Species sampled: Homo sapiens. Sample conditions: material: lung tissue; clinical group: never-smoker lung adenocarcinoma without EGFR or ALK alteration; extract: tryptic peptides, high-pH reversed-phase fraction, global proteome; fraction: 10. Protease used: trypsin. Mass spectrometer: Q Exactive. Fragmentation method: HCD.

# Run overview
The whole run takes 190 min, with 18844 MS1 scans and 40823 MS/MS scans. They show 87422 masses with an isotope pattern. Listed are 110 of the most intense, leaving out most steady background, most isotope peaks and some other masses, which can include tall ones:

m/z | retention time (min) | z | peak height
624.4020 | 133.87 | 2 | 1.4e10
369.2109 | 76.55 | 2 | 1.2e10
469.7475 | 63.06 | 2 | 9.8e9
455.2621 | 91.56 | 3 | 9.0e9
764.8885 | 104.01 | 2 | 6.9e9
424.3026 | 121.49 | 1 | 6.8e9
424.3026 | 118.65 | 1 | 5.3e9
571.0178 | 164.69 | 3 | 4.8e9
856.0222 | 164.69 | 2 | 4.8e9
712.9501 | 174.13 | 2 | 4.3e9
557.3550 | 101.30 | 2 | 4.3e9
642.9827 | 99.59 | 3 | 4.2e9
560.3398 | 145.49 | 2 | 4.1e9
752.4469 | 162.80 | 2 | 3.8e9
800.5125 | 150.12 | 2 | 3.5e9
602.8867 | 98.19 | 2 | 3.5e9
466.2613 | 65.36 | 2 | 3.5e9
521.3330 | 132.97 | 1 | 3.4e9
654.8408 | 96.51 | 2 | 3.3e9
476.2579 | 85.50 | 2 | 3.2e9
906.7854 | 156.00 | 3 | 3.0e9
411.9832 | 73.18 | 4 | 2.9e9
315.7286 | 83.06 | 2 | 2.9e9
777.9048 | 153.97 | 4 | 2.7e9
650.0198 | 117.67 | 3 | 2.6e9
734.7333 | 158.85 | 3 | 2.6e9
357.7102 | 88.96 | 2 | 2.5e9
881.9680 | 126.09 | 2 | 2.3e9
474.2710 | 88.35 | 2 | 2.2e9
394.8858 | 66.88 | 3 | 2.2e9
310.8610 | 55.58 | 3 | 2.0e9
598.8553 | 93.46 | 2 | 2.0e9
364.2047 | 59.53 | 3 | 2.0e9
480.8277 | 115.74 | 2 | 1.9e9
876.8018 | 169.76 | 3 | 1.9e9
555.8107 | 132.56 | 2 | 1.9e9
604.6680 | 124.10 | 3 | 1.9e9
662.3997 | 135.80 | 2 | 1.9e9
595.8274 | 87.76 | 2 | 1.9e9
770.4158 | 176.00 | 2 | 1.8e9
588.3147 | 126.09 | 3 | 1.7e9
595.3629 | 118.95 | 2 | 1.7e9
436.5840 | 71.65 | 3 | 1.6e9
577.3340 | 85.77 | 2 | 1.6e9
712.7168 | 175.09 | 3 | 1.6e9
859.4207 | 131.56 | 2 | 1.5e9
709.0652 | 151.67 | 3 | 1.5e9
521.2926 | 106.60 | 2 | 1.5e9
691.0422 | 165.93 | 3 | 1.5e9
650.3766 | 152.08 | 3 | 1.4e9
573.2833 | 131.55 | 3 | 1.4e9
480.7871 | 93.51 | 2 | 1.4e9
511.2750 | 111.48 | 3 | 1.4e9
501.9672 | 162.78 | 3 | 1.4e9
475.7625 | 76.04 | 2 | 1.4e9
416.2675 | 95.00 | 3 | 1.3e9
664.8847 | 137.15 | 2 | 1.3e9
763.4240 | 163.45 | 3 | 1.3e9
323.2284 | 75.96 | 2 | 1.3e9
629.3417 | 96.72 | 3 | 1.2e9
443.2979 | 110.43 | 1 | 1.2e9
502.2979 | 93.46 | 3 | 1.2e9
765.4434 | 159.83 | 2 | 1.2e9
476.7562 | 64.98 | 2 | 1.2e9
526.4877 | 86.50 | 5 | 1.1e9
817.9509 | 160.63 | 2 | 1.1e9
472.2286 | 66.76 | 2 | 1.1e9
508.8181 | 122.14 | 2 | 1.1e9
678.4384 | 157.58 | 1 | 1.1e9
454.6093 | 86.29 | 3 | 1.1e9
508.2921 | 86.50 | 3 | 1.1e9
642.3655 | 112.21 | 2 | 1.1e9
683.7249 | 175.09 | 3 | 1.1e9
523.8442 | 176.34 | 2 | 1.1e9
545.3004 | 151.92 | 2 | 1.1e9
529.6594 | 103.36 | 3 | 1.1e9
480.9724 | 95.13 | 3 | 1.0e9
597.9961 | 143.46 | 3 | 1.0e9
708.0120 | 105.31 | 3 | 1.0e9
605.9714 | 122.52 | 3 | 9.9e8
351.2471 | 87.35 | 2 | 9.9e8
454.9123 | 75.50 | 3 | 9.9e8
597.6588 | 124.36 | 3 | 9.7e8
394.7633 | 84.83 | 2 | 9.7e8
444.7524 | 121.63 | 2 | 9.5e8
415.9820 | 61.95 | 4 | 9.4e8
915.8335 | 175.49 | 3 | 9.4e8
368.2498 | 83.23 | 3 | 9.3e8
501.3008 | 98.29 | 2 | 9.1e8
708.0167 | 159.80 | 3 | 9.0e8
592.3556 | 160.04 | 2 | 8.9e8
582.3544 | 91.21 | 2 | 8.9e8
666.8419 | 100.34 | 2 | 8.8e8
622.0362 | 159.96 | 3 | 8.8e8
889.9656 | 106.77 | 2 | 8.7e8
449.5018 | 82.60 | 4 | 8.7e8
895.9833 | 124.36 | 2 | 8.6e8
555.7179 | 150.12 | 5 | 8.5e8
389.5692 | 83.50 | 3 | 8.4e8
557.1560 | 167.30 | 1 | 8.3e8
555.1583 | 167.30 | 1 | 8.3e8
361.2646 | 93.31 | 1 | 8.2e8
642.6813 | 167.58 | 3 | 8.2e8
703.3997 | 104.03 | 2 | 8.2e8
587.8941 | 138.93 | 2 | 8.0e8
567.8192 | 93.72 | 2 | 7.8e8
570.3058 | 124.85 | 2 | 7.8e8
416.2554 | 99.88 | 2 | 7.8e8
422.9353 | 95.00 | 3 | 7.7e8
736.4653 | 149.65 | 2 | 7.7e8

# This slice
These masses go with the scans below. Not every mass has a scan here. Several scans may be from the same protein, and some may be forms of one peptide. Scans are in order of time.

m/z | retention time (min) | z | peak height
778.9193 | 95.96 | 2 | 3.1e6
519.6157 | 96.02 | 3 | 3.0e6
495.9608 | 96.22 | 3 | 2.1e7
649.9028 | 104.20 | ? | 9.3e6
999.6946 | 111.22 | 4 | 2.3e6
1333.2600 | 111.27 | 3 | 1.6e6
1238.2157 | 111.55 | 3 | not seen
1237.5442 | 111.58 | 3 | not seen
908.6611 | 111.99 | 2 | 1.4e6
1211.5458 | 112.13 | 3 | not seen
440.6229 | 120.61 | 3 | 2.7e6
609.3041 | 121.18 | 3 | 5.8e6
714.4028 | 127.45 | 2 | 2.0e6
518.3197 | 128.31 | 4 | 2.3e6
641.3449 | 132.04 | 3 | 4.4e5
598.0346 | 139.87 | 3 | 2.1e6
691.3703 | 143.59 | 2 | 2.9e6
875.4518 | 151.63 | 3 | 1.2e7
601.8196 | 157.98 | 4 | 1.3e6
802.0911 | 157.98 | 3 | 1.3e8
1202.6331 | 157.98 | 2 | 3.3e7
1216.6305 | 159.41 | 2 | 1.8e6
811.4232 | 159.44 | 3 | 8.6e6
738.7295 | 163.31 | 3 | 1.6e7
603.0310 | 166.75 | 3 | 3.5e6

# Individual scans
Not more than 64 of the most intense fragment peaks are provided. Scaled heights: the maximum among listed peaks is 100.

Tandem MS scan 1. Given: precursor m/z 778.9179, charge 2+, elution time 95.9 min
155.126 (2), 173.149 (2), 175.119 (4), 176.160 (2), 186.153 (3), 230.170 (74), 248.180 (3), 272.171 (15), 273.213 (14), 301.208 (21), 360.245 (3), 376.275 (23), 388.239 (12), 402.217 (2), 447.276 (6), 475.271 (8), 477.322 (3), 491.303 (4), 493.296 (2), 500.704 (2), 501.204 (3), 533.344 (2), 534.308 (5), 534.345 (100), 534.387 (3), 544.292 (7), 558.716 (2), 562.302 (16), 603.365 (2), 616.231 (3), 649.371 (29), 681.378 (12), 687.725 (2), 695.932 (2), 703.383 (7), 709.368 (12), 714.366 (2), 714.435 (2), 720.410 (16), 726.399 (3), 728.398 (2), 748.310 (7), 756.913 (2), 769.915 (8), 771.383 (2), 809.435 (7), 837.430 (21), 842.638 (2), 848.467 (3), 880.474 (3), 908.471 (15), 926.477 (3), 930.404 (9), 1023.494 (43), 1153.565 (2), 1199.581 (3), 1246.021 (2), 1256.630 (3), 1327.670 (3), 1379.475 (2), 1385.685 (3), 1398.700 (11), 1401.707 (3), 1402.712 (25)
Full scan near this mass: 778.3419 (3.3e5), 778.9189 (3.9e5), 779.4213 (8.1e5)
What each peak is: y_1 376.275, y_2 477.322, y_3 534.345, y_4 649.371, y_5 720.410, y_6 848.467, y_10 1256.630, b_1 301.208, b_2 388.239, b_3 475.271, b_4 562.302, b_5 709.368, b_6 837.430, b_7 908.471, b_8 1023.494, y_5-NH3 703.383, b_4-H2O 544.292, a_1 273.213, a_2 360.245, a_3 447.276, a_4 534.308, a_5 681.378, a_6 809.435, a_7 880.474, parent-H2O++ 769.915, intact tag 230.170
Proposed sequence: (tmt)-ASSSFQAN(deam)GTK(tmt)
Certainty: confident
Other possibilities: none

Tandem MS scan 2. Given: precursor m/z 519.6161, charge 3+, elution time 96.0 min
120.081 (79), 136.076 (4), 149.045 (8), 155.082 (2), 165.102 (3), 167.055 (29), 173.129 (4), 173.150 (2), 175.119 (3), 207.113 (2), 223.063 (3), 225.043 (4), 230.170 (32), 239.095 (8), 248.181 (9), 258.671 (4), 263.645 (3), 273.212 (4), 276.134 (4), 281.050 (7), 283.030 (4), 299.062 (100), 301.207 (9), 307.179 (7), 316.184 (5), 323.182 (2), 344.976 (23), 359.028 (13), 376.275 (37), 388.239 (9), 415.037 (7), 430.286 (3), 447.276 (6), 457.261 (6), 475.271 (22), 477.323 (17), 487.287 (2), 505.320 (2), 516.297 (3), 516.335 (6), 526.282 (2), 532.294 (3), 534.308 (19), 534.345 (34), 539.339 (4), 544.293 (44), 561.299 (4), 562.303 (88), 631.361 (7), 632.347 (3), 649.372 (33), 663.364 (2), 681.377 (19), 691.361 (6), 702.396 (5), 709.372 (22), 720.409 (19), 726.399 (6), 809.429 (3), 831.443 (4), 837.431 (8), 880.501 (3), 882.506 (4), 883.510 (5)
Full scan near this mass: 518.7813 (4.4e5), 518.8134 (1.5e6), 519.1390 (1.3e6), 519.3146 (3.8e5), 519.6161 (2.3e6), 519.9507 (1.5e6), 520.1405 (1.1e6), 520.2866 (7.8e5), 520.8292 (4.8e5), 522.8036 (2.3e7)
Same neutral mass as scan 1, at another charge and at about the same time. Shared peaks include that scan's b_4, b_5, b_6, y_1, y_2, y_3, y_4 and y_5.
What each peak is: y_1 376.275, y_2 477.323, y_3 534.345, y_4 649.372, y_5 720.409, b_1 301.207, b_2 388.239, b_3 475.271, b_4 562.303, b_5 709.372, b_6 837.431, y_3-H2O 516.335, y_3-H2O++ 258.671, y_4-H2O 631.361, y_4-NH3 632.347, y_4-H2O++ 316.184, y_5-H2O 702.396, y_6-NH3 831.443, b_3-H2O 457.261, b_4-H2O 544.293, b_5-H2O 691.361, a_1 273.212, a_3 447.276, a_4 534.308, a_5 681.377, internal-FQ 276.134, Imm-F 120.081, intact tag 230.170
Proposed sequence: (tmt)-ASSSFQAN(deam)GTK(tmt)
Certainty: fairly confident
Other possibilities: none

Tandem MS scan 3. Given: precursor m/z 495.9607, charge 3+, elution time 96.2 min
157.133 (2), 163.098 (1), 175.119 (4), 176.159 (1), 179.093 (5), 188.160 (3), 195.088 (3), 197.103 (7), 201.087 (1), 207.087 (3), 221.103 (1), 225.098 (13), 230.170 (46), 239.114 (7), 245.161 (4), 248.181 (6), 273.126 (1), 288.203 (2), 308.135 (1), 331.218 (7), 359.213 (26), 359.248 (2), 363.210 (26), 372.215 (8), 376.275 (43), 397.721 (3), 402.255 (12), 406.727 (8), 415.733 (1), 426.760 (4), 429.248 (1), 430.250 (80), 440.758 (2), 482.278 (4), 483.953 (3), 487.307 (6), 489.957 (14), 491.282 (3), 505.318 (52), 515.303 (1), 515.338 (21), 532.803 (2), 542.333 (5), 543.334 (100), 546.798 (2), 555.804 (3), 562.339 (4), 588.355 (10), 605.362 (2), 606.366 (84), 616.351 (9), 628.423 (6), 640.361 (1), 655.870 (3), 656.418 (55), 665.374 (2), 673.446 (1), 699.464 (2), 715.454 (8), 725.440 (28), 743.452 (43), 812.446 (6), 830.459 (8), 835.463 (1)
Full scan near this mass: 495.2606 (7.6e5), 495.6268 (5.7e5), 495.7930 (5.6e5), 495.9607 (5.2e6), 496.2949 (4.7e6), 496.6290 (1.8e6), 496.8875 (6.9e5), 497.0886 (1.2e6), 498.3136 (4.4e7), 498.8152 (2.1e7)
What each peak is: y_1 376.275, y_2 505.318, y_3 606.366, y_4++ 372.215, y_5 830.459, y_5++ 415.733, b_1 359.213, b_2 430.250, b_3 543.334, b_4 656.418, b_5 743.452, b_6++ 440.758, b_7++ 491.282, b_8++ 555.804, y_1-NH3 359.248, y_2-H2O 487.307, y_3-H2O 588.355, y_4-H2O++ 363.210, y_5-H2O 812.446, y_5-H2O++ 406.727, b_5-H2O 725.440, b_7-H2O++ 482.278, b_8-H2O++ 546.798, a_1 331.218, a_2 402.255, a_3 515.338, a_4 628.423, a_5 715.454, parent-H2O+++ 489.957, internal-SH-CO 197.103, internal-SH-H2O 207.087, internal-HT-H2O 221.103, internal-SH 225.098, internal-HT 239.114, intact tag 230.170
Proposed sequence: (tmt)-EAILSHTEK(tmt)
Certainty: confident
Other possibilities: none

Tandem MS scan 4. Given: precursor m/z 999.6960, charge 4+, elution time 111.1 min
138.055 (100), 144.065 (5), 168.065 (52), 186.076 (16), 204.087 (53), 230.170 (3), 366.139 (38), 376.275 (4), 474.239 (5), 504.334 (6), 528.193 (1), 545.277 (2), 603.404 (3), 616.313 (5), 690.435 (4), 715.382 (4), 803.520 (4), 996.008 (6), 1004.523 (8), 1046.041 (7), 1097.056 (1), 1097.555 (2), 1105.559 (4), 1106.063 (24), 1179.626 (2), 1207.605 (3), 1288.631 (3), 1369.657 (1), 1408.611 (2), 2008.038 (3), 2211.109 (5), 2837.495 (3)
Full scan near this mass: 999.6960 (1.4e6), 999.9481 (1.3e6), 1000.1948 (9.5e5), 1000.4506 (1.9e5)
What each peak is: y_1 376.275, y_2 504.334, y_3 603.404, y_4 690.435, y_5 803.520, y_8 1179.626, b_2 474.239, b_3 545.277, b_4 616.313, b_5 715.382, HexNAc fragment 138.055, HexNAc fragment 144.065, HexNAc-2H2O 168.065, HexNAc-H2O 186.076, HexNAc 204.087, HexHexNAc 366.139, Hex2HexNAc 528.193, Y0++ 1004.523, Y1++ 1106.063, Y2++ 1207.605, Y3++ 1288.631, Y4++ 1369.657, Y0 2008.038, Y1 2211.109, intact tag 230.170
Proposed sequence: (tmt)-EDAAVN(HexNAc5Hex6)C(cam)TDISVQK(tmt)
Certainty: fairly confident
Other possibilities: none

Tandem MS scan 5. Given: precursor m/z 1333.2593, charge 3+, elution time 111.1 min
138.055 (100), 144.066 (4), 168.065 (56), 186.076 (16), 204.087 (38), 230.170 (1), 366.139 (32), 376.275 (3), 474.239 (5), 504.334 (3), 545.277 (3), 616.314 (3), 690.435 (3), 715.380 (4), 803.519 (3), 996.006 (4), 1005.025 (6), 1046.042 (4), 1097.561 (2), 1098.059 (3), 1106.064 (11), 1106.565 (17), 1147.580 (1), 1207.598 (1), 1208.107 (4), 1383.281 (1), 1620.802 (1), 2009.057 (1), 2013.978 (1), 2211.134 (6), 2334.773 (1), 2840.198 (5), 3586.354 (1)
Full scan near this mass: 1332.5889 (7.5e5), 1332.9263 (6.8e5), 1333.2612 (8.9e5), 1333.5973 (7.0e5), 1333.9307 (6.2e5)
What each peak is: y_1 376.275, y_2 504.334, y_4 690.435, y_5 803.519, b_2 474.239, b_3 545.277, b_4 616.314, b_5 715.380, HexNAc fragment 138.055, HexNAc fragment 144.066, HexNAc-2H2O 168.065, HexNAc-H2O 186.076, HexNAc 204.087, HexHexNAc 366.139, Y1++ 1106.064, Y2++ 1207.598, Y1 2211.134, intact tag 230.170, Y1++ isotope 1106.565, Y2++ isotope 1208.107
Proposed sequence: (tmt)-EDAAVN(HexNAc5Hex6)C(cam)TDISVQK(tmt) as its M+2 isotope
Certainty: fairly confident
Other possibilities: none

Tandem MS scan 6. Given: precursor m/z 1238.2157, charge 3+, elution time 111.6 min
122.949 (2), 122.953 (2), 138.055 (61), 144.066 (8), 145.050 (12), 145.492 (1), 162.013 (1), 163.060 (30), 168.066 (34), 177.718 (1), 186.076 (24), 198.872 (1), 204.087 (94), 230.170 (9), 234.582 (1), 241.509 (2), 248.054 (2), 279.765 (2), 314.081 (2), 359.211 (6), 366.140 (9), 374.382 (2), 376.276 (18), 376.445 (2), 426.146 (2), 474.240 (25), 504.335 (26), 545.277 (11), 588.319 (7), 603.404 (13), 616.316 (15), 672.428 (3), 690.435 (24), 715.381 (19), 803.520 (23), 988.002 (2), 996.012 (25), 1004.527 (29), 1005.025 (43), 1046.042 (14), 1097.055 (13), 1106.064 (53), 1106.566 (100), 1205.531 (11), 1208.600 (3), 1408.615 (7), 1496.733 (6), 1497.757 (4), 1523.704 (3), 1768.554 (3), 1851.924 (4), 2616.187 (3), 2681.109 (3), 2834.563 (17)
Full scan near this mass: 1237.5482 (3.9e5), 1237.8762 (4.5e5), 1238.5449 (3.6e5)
What each peak is: y_1 376.276, y_2 504.335, y_3 603.404, y_4 690.435, y_5 803.520, b_1 359.211, b_2 474.240, b_3 545.277, b_4 616.316, b_5 715.381, b_9 1205.531, y_4-H2O 672.428, a_4 588.319, HexNAc fragment 138.055, HexNAc fragment 144.066, HexNAc-2H2O 168.066, HexNAc-H2O 186.076, HexNAc 204.087, HexHexNAc 366.140, Y0++ 1004.527, Y1++ 1106.064, intact tag 230.170, Y0++ isotope 1005.025, Y1++ isotope 1106.566
Proposed sequence: (tmt)-EDAAVN(HexNAc2Hex8)C(cam)TDISVQK(tmt) as its M+2 isotope
Certainty: fairly confident
Other possibilities: none

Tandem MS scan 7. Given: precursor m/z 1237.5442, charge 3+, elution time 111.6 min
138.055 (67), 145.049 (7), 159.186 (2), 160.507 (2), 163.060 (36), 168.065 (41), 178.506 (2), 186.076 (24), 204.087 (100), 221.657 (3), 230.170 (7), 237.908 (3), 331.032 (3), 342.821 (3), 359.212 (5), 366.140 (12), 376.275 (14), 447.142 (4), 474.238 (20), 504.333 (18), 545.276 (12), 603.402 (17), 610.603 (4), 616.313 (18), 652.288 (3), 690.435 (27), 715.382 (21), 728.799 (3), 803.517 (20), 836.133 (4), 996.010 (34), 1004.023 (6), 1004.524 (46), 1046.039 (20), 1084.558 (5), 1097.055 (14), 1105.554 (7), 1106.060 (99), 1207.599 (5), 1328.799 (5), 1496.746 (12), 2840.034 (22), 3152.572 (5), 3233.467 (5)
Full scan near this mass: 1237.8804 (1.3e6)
What each peak is: y_1 376.275, y_2 504.333, y_3 603.402, y_4 690.435, y_5 803.517, b_1 359.212, b_2 474.238, b_3 545.276, b_4 616.313, b_5 715.382, HexNAc fragment 138.055, HexNAc-2H2O 168.065, HexNAc-H2O 186.076, HexNAc 204.087, HexHexNAc 366.140, Y0++ 1004.524, Y1++ 1106.060, Y2++ 1207.599, intact tag 230.170
Proposed sequence: (tmt)-EDAAVN(HexNAc2Hex8)C(cam)TDISVQK(tmt)
Certainty: fairly confident
Other possibilities: none

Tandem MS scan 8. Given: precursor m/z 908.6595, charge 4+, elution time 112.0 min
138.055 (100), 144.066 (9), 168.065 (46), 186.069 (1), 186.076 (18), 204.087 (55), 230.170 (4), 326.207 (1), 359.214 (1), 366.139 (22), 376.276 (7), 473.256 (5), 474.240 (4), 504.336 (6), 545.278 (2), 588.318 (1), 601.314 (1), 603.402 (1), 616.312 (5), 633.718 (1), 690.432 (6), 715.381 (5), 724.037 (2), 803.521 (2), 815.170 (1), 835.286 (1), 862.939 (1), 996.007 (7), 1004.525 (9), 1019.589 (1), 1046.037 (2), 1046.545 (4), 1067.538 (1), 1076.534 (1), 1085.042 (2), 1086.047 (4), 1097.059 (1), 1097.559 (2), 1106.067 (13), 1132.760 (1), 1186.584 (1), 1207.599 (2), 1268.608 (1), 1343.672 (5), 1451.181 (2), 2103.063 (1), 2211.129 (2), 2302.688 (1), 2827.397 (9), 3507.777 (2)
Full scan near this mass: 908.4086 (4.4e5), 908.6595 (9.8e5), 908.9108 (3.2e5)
What each peak is: y_1 376.276, y_2 504.336, y_3 603.402, y_4 690.432, y_5 803.521, y_7 1019.589, b_1 359.214, b_2 474.240, b_3 545.278, b_4 616.312, b_5 715.381, a_4 588.318, HexNAc fragment 138.055, HexNAc fragment 144.066, HexNAc-2H2O 168.065, HexNAc-H2O 186.076, HexNAc 204.087, HexHexNAc 366.139, Y0++ 1004.525, Y1++ 1106.067, Y2++ 1207.599, Y1 2211.129, intact tag 230.170
Proposed sequence: (tmt)-EDAAVN(HexNAc4Hex5)C(cam)TDISVQK(tmt) as its M+1 isotope
Certainty: fairly confident
Other possibilities: none

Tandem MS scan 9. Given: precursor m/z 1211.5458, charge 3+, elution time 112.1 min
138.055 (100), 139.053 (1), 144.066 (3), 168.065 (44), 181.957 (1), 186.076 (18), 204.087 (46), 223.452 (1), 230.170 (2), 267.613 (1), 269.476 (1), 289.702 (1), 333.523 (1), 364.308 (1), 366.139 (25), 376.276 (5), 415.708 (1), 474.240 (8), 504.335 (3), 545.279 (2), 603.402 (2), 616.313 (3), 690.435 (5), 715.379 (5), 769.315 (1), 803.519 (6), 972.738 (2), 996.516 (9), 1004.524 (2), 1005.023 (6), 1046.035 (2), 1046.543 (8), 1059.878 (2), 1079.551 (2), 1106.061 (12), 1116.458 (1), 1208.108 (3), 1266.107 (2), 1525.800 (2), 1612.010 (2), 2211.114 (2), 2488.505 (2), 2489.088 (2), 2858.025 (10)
What each peak is: y_1 376.276, y_2 504.335, y_3 603.402, y_4 690.435, y_5 803.519, b_2 474.240, b_3 545.279, b_4 616.313, b_5 715.379, HexNAc fragment 138.055, HexNAc fragment 144.066, HexNAc-2H2O 168.065, HexNAc-H2O 186.076, HexNAc 204.087, HexHexNAc 366.139, Y0++ 1004.524, Y1++ 1106.061, Y1 2211.114, intact tag 230.170, Y0++ isotope 1005.023
Proposed sequence: (tmt)-EDAAVN(HexNAc4Hex5)C(cam)TDISVQK(tmt) as its M+2 isotope
Certainty: fairly confident
Other possibilities: none

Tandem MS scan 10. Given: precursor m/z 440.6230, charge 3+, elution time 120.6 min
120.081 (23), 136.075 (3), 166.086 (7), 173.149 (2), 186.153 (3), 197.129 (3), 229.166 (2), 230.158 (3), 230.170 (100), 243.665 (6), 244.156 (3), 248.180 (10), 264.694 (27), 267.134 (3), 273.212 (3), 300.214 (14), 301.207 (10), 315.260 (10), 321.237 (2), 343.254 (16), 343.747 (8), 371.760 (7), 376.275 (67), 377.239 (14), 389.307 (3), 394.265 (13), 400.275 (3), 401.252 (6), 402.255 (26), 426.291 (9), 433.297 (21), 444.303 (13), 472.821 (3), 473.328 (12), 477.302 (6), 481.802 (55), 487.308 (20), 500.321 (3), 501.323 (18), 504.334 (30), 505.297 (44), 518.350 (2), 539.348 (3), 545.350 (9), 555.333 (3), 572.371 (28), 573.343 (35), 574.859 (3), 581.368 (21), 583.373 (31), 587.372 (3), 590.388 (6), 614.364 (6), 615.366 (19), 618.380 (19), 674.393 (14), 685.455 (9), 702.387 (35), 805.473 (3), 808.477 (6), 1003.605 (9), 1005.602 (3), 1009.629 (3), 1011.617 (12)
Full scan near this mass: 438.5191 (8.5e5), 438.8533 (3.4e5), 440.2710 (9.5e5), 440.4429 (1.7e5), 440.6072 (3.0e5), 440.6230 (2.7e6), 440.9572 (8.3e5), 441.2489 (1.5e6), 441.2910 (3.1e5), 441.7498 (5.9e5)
What each peak is: y_1 376.275, b_1 377.239, b_2 505.297, b_3 618.380, y_3-NH3 572.371, y_4-NH3 685.455, a_2 477.302, a_3 590.388, Imm-F 120.081, intact tag 230.170
Proposed sequence: (tmt)-FQILGRK(tmt)
Certainty: fairly confident
Other possibilities: none

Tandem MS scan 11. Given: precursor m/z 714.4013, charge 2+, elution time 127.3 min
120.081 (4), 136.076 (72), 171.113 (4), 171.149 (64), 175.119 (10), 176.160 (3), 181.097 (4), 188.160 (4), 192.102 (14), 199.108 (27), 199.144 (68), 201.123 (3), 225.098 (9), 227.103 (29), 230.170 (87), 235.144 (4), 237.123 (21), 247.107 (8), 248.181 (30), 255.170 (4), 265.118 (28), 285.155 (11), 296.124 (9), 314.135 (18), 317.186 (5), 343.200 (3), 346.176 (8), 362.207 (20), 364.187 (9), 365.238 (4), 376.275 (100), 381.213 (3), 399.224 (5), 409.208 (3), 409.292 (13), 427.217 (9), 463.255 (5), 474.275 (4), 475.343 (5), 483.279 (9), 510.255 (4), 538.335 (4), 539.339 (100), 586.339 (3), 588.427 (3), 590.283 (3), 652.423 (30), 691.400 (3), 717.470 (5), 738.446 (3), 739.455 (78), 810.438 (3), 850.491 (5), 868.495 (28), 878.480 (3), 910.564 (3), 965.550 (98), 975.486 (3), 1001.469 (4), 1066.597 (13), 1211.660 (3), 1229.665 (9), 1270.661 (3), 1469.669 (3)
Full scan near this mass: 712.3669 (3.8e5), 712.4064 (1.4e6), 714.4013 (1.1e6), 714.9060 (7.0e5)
What each peak is: y_1 376.275, y_2 539.339, y_3 652.423, y_4 739.455, y_5 868.495, y_6 965.550, y_6++ 483.279, y_7 1066.597, y_8 1229.665, b_2 199.144, b_3 362.207, b_4 463.255, y_5-H2O 850.491, y_6-H2O++ 474.275, y_8-H2O 1211.660, a_2 171.149, internal-TP-CO 171.113, internal-TP-H2O 181.097, internal-TP 199.108, internal-SL 201.123, internal-PE 227.103, internal-YT-CO 237.123, internal-YT-H2O 247.107, internal-YT 265.118, internal-PES-H2O 296.124, internal-PES 314.135, internal-VYT-H2O 346.176, internal-VYT 364.187, internal-PESL 427.217, internal-PESLY 590.283, Imm-Y 136.076, intact tag 230.170
Proposed sequence: VVYTPESLYK(tmt)
Certainty: confident
Other possibilities: none

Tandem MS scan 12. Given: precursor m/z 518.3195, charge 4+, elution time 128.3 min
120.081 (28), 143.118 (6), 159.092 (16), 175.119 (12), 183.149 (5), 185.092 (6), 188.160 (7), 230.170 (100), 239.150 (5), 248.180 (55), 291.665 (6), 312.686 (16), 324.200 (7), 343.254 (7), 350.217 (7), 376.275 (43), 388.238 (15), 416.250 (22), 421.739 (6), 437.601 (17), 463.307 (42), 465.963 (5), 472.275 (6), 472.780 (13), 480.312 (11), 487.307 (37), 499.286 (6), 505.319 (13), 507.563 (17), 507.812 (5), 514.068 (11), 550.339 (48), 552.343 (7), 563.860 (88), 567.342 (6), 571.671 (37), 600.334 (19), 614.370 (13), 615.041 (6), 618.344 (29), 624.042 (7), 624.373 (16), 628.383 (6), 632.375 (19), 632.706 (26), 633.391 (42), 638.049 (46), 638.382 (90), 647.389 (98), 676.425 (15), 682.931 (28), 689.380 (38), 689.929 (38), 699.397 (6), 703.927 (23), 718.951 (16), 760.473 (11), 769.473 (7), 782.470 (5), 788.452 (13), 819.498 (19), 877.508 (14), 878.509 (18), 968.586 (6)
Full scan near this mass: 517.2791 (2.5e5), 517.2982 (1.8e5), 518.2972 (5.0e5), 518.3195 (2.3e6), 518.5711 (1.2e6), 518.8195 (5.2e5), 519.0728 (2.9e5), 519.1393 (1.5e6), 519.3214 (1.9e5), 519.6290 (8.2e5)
What each peak is: y_1 376.275, y_2 463.307, y_3 550.339, y_4 647.389, y_4++ 324.200, y_5 760.473, y_8++ 563.860, y_13+++ 552.343, b_1 416.250, b_3 618.344, b_4 689.380, b_5 788.452, b_6++ 472.780, b_9+++ 437.601, y_10-NH3++ 682.931, y_13-NH3++ 819.498, b_2-H2O 499.286, b_3-H2O 600.334, b_10-NH3++ 703.927, parent-NH3++++ 514.068, internal-PS 185.092, Imm-W 159.092, intact tag 230.170
Proposed sequence: (tmt)-WTTAVRPLRLPSSK(tmt)
Certainty: confident
Other possibilities: none

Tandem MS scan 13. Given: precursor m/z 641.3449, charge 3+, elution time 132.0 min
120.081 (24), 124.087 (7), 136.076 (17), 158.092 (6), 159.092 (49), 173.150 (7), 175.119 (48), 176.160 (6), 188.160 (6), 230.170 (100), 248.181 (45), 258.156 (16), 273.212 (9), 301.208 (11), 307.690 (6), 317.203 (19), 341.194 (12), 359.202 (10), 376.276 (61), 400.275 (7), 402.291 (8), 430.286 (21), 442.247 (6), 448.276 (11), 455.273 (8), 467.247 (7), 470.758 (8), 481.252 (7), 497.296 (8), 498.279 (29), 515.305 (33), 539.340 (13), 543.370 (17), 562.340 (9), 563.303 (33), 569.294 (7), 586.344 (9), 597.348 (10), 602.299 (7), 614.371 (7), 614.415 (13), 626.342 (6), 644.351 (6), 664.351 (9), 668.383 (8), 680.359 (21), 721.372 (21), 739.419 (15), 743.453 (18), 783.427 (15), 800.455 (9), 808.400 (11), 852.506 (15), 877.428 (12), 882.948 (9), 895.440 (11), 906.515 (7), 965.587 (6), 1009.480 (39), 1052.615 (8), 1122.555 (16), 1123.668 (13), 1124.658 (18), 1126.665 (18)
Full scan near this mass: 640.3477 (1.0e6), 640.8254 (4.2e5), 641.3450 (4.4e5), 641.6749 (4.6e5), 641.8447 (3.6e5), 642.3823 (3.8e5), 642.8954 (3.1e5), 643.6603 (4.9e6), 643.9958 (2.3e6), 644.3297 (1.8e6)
What each peak is: y_1 175.119, y_4 515.305, y_4++ 258.156, y_5 614.371, y_5++ 307.690, y_6 800.455, y_12++ 680.359, b_1 301.208, b_2 448.276, b_3 563.303, b_4 664.351, b_5 721.372, b_6 808.400, b_7 895.440, b_8 1009.480, b_9 1122.555, y_1-NH3 158.092, y_4-H2O 497.296, y_4-NH3 498.279, y_5-NH3 597.348, y_6-NH3 783.427, b_7-H2O 877.428, a_1 273.212, internal-PSR 341.194, Imm-F 120.081, Imm-W 159.092, intact tag 230.170
Proposed sequence: (tmt)-AFDTGSSNLWVPSRR
Certainty: fairly confident
Other possibilities: none

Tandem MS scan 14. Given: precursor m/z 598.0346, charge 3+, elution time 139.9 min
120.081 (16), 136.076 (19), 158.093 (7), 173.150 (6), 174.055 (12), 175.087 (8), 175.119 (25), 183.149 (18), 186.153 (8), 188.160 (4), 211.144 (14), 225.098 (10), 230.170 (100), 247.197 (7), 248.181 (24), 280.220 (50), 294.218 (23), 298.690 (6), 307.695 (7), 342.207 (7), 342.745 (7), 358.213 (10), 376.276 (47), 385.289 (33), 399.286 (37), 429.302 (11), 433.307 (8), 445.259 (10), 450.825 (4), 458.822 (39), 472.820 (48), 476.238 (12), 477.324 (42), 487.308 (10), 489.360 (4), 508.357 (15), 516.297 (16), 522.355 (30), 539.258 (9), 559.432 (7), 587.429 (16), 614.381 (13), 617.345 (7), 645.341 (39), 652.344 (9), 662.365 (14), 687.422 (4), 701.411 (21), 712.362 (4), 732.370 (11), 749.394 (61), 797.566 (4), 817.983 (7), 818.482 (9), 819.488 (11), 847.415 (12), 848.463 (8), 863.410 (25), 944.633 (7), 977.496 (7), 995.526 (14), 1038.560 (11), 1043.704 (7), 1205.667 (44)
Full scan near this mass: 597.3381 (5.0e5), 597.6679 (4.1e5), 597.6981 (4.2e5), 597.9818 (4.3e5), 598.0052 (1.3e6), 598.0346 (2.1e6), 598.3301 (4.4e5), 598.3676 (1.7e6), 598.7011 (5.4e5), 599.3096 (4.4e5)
What each peak is: y_1 175.119, y_4 539.258, y_5 652.344, y_6 749.394, y_7 848.463, y_8 995.526, y_10 1205.667, b_1 587.429, b_1++ 294.218, b_2++ 342.745, b_3 797.566, b_3++ 399.286, b_4 944.633, b_4++ 472.820, b_5 1043.704, b_5++ 522.355, y_1-NH3 158.093, y_6-NH3 732.370, a_1 559.432, internal-PIF 358.213, Imm-F 120.081, Imm-Y 136.076, intact tag 230.170
Proposed sequence: (tmt)-K(tmt)PIFVPLSNYR
Certainty: confident
Other possibilities: none

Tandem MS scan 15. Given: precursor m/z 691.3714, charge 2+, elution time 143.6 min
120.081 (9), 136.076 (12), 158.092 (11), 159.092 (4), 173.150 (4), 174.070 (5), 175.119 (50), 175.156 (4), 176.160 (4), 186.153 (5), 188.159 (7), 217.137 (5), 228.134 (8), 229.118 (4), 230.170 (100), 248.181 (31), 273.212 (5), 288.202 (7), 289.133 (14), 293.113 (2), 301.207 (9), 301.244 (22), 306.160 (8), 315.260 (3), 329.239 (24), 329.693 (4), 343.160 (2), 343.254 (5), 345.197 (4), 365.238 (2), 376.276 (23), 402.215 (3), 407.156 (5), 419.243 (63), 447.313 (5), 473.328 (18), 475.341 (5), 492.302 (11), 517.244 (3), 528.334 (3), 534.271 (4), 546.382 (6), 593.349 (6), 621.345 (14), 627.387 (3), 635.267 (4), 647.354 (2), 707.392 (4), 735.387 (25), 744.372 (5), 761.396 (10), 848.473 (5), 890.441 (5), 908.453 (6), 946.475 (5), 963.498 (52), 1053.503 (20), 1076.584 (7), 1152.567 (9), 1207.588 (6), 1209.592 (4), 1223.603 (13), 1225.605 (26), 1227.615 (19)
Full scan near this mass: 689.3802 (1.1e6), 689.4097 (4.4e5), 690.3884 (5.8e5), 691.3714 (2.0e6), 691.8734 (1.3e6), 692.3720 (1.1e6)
What each peak is: y_1 175.119, y_2 306.160, y_3 419.243, y_4 534.271, y_5 647.354, y_6 761.396, y_7 890.441, y_8 1053.503, b_1 329.239, b_2 492.302, b_3 621.345, b_4 735.387, b_5 848.473, b_6 963.498, b_7 1076.584, y_1-NH3 158.092, y_2-NH3 289.133, y_3-NH3 402.215, y_4-NH3 517.244, y_6-NH3 744.372, b_6-NH3 946.475, a_1 301.244, a_3 593.349, a_4 707.392, internal-NL 228.134, internal-LD 229.118, internal-YE 293.113, internal-NLD 343.160, internal-YEN 407.156, Imm-Y 136.076, intact tag 230.170
Proposed sequence: (tmt)-VYENLDIMR
Certainty: confident
Other possibilities: none

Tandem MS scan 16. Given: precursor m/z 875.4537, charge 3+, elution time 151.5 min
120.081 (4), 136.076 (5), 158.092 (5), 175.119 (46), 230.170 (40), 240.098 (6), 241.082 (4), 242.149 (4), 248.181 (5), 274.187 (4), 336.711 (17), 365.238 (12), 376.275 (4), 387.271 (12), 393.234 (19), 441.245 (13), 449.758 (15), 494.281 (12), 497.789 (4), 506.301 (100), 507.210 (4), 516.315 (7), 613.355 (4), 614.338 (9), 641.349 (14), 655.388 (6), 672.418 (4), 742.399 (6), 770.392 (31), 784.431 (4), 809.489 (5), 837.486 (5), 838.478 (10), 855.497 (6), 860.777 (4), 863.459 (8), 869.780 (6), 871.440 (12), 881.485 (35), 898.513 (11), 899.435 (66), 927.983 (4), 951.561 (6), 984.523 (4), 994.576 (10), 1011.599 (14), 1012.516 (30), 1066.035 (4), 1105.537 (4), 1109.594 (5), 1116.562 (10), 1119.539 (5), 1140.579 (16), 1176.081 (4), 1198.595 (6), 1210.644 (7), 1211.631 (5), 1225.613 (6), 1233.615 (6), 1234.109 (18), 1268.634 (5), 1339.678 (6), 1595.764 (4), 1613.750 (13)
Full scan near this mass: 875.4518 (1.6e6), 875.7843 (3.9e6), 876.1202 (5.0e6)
What each peak is: y_1 175.119, y_2 274.187, y_3 387.271, y_4 516.315, y_5 672.418, y_5++ 336.711, y_7 898.513, y_7++ 449.758, y_8 1011.599, y_8++ 506.301, y_10++ 614.338, y_14++ 863.459, y_15++ 927.983, y_17++ 1066.035, y_18++ 1116.562, b_1 393.234, b_2 494.281, b_3 641.349, b_4 770.392, b_5 899.435, b_6 1012.516, b_7 1140.579, b_8 1268.634, b_11 1613.750, b_16++ 1119.539, b_17++ 1176.081, b_18++ 1225.613, y_1-NH3 158.092, y_5-NH3 655.388, y_6-NH3 784.431, y_7-NH3 881.485, y_7-NH3++ 441.245, y_8-NH3 994.576, y_8-NH3++ 497.789, y_9-NH3 1109.594, y_10-NH3 1210.644, y_11-NH3 1339.678, a_1 365.238, a_3 613.355, a_4 742.399, a_5 871.440, a_6 984.523, parent-NH3+++ 869.780, internal-IQ 242.149, internal-TFEE 507.210, Imm-F 120.081, Imm-Y 136.076, intact tag 230.170
Proposed sequence: (tmt)-YTFEEIQQETDIPERELVR
Certainty: confident
Other possibilities: none

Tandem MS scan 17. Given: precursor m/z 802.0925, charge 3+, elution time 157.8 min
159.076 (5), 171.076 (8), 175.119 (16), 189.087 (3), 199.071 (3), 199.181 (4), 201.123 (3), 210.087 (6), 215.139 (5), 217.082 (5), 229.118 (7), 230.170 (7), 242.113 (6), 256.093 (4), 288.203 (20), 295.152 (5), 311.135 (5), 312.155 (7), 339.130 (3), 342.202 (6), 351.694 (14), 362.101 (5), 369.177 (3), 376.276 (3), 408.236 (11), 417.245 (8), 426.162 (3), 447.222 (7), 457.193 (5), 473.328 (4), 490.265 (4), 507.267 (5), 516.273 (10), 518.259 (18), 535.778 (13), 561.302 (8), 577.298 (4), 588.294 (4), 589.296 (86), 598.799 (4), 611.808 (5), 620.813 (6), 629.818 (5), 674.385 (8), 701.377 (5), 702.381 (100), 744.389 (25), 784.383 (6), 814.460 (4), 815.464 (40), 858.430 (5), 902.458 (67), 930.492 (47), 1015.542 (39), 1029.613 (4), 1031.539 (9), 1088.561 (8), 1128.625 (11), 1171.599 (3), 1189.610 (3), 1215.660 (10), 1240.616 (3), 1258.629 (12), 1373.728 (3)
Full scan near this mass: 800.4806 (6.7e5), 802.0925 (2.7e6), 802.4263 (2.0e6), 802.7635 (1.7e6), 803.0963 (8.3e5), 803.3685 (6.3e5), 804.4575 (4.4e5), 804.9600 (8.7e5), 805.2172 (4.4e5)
What each peak is: y_1 175.119, y_2 288.203, y_3 417.245, y_6 744.389, y_8 902.458, y_9 1015.542, y_10 1128.625, y_11 1215.660, y_13 1373.728, b_2 447.222, b_3 518.259, b_4 589.296, b_5 702.381, b_6 815.464, b_7 930.492, b_8 1031.539, b_9 1088.561, b_10 1189.610, y_7-NH3 784.383, b_10-H2O 1171.599, b_11-H2O 1258.629, a_3 490.265, a_4 561.302, a_5 674.385, internal-TG 159.076, internal-TS-H2O 171.076, internal-TS 189.087, internal-DT-H2O 199.071, internal-SL 201.123, internal-IT 215.139, internal-DT 217.082, internal-LD 229.118, internal-ILD 342.202, internal-PTEE 457.193, intact tag 230.170
Proposed sequence: (tmt)-GC(cam)AAILDTGTSLITGPTEEIR
Certainty: confident
Other possibilities: none

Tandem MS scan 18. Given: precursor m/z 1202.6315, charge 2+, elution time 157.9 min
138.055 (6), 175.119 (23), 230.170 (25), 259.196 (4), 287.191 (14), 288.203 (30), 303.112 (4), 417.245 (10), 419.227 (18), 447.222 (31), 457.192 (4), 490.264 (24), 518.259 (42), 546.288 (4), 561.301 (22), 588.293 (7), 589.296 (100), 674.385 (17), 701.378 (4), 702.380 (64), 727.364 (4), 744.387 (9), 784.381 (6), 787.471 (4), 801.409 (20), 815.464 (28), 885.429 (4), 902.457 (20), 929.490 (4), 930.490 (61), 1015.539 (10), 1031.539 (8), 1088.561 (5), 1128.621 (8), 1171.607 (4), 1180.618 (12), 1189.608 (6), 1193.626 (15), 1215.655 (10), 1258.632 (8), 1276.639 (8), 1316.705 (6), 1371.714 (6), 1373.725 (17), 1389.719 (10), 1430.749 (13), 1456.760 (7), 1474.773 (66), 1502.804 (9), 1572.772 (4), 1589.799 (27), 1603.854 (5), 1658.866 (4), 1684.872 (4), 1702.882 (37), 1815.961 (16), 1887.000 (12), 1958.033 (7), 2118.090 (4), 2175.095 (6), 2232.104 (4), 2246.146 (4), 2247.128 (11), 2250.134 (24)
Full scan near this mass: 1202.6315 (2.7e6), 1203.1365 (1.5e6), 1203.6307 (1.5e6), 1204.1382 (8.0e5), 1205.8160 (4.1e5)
Same neutral mass as scan 17, at another charge and at about the same time. The peaks in common include scan 17's y_2, y_3, y_6, y_8, y_9, y_10, y_11 and y_13.
What each peak is: y_1 175.119, y_2 288.203, y_3 417.245, y_4 546.288, y_6 744.387, y_7 801.409, y_8 902.457, y_9 1015.539, y_10 1128.621, y_11 1215.655, y_12 1316.705, y_13 1373.725, y_14 1474.773, y_15 1589.799, y_16 1702.882, y_17 1815.961, y_18 1887.000, y_19 1958.033, y_20 2118.090, b_1 287.191, b_2 447.222, b_3 518.259, b_4 589.296, b_5 702.380, b_6 815.464, b_7 930.490, b_8 1031.539, b_9 1088.561, b_10 1189.608, b_11 1276.639, b_12 1389.719, b_13 1502.804, b_14 1603.854, y_6-NH3 727.364, y_7-NH3 784.381, y_8-NH3 885.429, y_14-H2O 1456.760, y_15-NH3 1572.772, y_16-H2O 1684.872, b_10-H2O 1171.607, b_11-H2O 1258.632, b_12-H2O 1371.714, a_1 259.196, a_2 419.227, a_3 490.264, a_4 561.301, a_5 674.385, a_6 787.471, parent-H2O++ 1193.626, internal-C(cam)AA 303.112, internal-PTEE 457.192, intact tag 230.170
Proposed sequence: (tmt)-GC(cam)AAILDTGTSLITGPTEEIR
Certainty: confident
Other possibilities: none

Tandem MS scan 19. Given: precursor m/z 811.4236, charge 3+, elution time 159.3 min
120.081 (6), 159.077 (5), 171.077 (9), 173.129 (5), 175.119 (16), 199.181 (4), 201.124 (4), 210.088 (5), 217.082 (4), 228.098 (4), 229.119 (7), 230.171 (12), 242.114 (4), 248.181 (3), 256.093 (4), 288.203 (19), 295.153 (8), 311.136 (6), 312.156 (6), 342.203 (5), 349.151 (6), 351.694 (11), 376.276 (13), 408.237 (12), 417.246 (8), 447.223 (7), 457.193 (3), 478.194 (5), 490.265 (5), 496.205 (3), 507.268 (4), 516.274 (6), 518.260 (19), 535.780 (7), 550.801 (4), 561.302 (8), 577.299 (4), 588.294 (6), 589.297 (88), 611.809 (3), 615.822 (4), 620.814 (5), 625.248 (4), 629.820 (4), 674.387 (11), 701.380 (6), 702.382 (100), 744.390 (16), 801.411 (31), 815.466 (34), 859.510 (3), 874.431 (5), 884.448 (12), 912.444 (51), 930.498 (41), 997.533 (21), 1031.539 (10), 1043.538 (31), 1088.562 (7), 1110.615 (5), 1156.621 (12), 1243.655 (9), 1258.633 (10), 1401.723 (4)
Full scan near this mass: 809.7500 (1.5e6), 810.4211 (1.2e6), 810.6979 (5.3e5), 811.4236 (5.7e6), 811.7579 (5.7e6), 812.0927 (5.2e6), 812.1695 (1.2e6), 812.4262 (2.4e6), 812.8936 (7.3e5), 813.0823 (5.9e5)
Compared with scan 17, the neutral mass is about 27.99 Da heavier. Shared peaks include scan 17's b_6, b_7, b_8, b_9, y_1, y_2, y_3 and y_6. Moved by the same mass: that scan's y_9 to 1043.538, y_10 to 1156.621, y_11 to 1243.655, y_13 to 1401.723.
What each peak is: y_1 175.119, y_2 288.203, y_3 417.246, y_6 744.390, y_7 801.411, y_9 1043.538, y_10 1156.621, y_11 1243.655, y_13 1401.723, b_2 447.223, b_3 518.260, b_4 589.297, b_5 702.382, b_6 815.466, b_7 930.498, b_8 1031.539, b_9 1088.562, y_8-H2O 912.444, b_11-H2O 1258.633, a_3 490.265, a_4 561.302, a_5 674.387, internal-TG 159.077, internal-SL-CO 173.129, internal-SL 201.124, internal-DT 217.082, internal-LD 229.119, internal-ILD 342.203, internal-PTEE 457.193, intact tag 230.171
Proposed sequence: (tmt)-GC(cam)AAILDTGTSLIT(fo)GPTEEIR
Certainty: fairly confident
Other possibilities: none

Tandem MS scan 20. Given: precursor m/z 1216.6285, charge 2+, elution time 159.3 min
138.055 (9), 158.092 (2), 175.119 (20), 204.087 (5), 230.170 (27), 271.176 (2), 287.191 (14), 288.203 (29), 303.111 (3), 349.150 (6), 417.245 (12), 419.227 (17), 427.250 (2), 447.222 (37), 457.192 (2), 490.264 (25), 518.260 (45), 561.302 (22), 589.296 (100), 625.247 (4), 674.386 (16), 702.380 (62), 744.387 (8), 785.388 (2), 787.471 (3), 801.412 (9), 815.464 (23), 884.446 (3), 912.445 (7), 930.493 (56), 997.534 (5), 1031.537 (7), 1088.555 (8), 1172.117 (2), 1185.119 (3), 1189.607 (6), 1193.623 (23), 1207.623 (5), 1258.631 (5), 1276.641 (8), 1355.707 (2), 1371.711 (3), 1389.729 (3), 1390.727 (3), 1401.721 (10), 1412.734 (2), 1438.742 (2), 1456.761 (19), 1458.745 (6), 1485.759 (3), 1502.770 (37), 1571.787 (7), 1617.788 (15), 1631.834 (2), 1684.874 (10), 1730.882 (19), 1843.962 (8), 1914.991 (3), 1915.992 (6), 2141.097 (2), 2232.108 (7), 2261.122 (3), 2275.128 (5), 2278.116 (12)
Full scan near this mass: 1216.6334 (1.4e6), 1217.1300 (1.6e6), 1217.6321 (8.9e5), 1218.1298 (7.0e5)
Same neutral mass as scan 19, in a different charge state and at about the same time. Shared peaks include that scan's b_8, b_9, y_1, y_2, y_3, y_6, y_7 and y_13.
What each peak is: y_1 175.119, y_2 288.203, y_3 417.245, y_6 744.387, y_7 801.412, y_13 1401.721, y_14 1502.770, y_15 1617.788, y_16 1730.882, y_17 1843.962, y_18 1914.991, b_1 287.191, b_2 447.222, b_3 518.260, b_4 589.296, b_5 702.380, b_6 815.464, b_7 930.493, b_8 1031.537, b_9 1088.555, b_10 1189.607, b_11 1276.641, b_12 1389.729, y_1-NH3 158.092, y_2-NH3 271.176, y_8-H2O 912.445, b_11-H2O 1258.631, b_12-H2O 1371.711, a_2 419.227, a_3 490.264, a_4 561.302, a_5 674.386, a_6 787.471, parent-H2O++ 1207.623, internal-C(cam)AA 303.111, internal-PTEE 457.192, intact tag 230.170, b_12 isotope 1390.727
Proposed sequence: (tmt)-GC(cam)AAILDTGTSLIT(fo)GPTEEIR
Certainty: fairly confident
Other possibilities: none

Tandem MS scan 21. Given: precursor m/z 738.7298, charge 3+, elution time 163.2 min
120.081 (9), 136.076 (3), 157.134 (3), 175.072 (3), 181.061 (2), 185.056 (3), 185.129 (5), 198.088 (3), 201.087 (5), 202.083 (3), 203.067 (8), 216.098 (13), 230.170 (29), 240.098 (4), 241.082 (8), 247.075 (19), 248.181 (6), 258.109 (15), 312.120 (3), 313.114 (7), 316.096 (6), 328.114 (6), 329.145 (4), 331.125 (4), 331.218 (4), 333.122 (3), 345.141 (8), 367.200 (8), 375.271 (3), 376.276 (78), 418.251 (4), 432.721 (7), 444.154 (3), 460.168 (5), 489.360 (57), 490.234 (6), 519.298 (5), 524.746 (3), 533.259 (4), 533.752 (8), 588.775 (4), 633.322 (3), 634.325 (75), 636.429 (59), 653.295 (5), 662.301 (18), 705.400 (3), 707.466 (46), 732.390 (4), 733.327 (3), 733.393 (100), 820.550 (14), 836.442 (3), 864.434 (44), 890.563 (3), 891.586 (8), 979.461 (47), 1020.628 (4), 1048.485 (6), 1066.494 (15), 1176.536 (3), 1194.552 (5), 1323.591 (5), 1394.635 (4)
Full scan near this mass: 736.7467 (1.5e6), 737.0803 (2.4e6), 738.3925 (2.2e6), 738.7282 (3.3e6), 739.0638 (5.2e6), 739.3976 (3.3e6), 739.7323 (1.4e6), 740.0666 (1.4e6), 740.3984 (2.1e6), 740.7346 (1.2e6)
What each peak is: y_1 376.276, y_2 489.360, y_3 636.429, y_4 707.466, y_5 820.550, y_6 891.586, y_7 1020.628, b_1 331.218, b_2 418.251, b_3 519.298, b_4 634.325, b_5 733.393, b_6 864.434, b_7 979.461, b_8 1066.494, b_9 1194.552, b_10 1323.591, b_11 1394.635, y_11-H2O++ 732.390, b_8-H2O 1048.485, b_9-H2O 1176.536, a_5 705.400, a_6 836.442, internal-AL-CO 157.134, internal-DS-CO 175.072, internal-DS-H2O 185.056, internal-AL 185.129, internal-SQ-H2O 198.088, internal-EA 201.087, internal-DS 203.067, internal-SQ 216.098, internal-QE-H2O 240.098, internal-MD 247.075, internal-QE 258.109, internal-DSQ-H2O 313.114, internal-QEA 329.145, internal-DSQ 331.125, internal-SQE 345.141, internal-DSQE 460.168, Imm-F 120.081, intact tag 230.170
Proposed sequence: (tmt)-TSTDVMDSQEALAFLK(tmt)
Certainty: confident
Other possibilities: none

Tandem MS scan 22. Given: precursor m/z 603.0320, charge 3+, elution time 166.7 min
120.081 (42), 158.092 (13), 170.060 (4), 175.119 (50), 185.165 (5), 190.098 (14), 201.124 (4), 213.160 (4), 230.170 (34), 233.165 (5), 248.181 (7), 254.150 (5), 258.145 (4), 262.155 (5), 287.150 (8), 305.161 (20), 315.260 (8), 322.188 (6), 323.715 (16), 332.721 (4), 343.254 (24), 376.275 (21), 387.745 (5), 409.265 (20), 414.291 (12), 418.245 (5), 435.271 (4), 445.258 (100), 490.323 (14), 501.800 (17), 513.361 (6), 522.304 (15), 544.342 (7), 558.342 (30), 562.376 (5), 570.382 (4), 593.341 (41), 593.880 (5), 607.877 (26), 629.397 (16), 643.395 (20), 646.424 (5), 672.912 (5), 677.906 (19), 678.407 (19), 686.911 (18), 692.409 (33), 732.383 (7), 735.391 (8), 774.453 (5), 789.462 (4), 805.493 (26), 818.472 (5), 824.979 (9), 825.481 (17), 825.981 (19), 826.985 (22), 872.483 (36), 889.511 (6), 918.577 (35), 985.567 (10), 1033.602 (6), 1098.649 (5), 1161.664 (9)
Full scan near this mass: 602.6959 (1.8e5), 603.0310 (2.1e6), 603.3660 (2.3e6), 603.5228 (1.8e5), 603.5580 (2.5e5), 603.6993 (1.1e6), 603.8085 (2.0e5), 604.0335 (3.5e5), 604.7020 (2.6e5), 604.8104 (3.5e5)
What each peak is: y_1 175.119, y_2 322.188, y_3 435.271, y_4 522.304, y_5 593.341, y_6 692.409, y_7 805.493, y_8 918.577, y_9 1033.602, y_10 1161.664, b_1 343.254, b_2 490.323, b_3 646.424, b_3++ 323.715, b_4++ 387.745, b_5 889.511, b_5++ 445.258, b_6++ 501.800, b_7++ 558.342, b_8++ 607.877, b_9++ 643.395, b_10++ 686.911, y_1-NH3 158.092, y_2-NH3 305.161, y_3-NH3 418.245, b_3-NH3 629.397, b_5-NH3 872.483, b_6-NH3 985.567, b_7-NH3 1098.649, b_10-H2O++ 677.906, a_1 315.260, internal-LV-CO 185.165, internal-SL 201.124, internal-LV 213.160, internal-VAS 258.145, Imm-F 120.081, intact tag 230.170, b_10-H2O++ isotope 678.407
Proposed sequence: (tmt)-LFRQDLLVASLFR
Certainty: confident
Other possibilities: none

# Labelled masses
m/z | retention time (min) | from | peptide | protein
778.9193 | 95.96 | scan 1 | (tmt)-ASSSFQAN(deam)GTK(tmt) | NAPSA
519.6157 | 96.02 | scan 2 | (tmt)-ASSSFQAN(deam)GTK(tmt) | NAPSA
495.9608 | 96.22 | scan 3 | (tmt)-EAILSHTEK(tmt) | CD163
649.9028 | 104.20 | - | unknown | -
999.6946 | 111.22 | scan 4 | (tmt)-EDAAVN(HexNAc5Hex6)C(cam)TDISVQK(tmt) | CD163
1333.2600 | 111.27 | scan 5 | (tmt)-EDAAVN(HexNAc5Hex6)C(cam)TDISVQK(tmt) as its M+2 isotope | CD163
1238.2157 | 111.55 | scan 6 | (tmt)-EDAAVN(HexNAc2Hex8)C(cam)TDISVQK(tmt) as its M+2 isotope | CD163
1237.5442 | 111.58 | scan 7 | (tmt)-EDAAVN(HexNAc2Hex8)C(cam)TDISVQK(tmt) | CD163
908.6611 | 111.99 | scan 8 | (tmt)-EDAAVN(HexNAc4Hex5)C(cam)TDISVQK(tmt) as its M+1 isotope | CD163
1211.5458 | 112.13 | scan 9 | (tmt)-EDAAVN(HexNAc4Hex5)C(cam)TDISVQK(tmt) as its M+2 isotope | CD163
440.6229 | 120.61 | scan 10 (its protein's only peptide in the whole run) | (tmt)-FQILGRK(tmt) | NOP14 (rests on one peptide)
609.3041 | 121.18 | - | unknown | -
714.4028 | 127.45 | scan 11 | VVYTPESLYK(tmt) | SLFN5
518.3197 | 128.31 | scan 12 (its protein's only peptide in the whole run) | (tmt)-WTTAVRPLRLPSSK(tmt) | GZMH (rests on one peptide)
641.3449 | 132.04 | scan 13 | (tmt)-AFDTGSSNLWVPSRR | NAPSA
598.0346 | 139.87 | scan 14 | (tmt)-K(tmt)PIFVPLSNYR | NAPSA
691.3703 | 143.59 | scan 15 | (tmt)-VYENLDIMR | ETF1
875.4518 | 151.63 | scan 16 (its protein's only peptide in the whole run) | (tmt)-YTFEEIQQETDIPERELVR | CUL3 (rests on one peptide)
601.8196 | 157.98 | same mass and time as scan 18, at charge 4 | (tmt)-GC(cam)AAILDTGTSLITGPTEEIR | NAPSA
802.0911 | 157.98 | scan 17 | (tmt)-GC(cam)AAILDTGTSLITGPTEEIR | NAPSA
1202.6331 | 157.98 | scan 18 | (tmt)-GC(cam)AAILDTGTSLITGPTEEIR | NAPSA
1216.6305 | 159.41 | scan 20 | (tmt)-GC(cam)AAILDTGTSLIT(fo)GPTEEIR | NAPSA
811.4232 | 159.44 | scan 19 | (tmt)-GC(cam)AAILDTGTSLIT(fo)GPTEEIR | NAPSA
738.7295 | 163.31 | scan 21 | (tmt)-TSTDVMDSQEALAFLK(tmt) | SLFN5
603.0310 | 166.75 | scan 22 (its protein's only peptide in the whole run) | (tmt)-LFRQDLLVASLFR | RPTOR (rests on one peptide)

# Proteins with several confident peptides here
- Scans 1, 2, 13, 14, 17, 18, 19 and 20: 4 peptides of Napsin-A (NAPSA, O96009). These scans cover residues 64-74, 94-108, 126-136 and 277-297 of its 420 residues.
- Scans 3, 4, 5, 6, 7, 8 and 9: 2 peptides of Scavenger receptor cysteine-rich type 1 protein M130 (CD163, Q86VB7). These scans cover residues 1022-1035 and 1143-1151 of its 1156 residues.
- Scans 11 and 21: 2 peptides of Schlafen family member 5 (SLFN5, Q08AF3). These scans cover residues 123-138 and 385-394 of its 891 residues.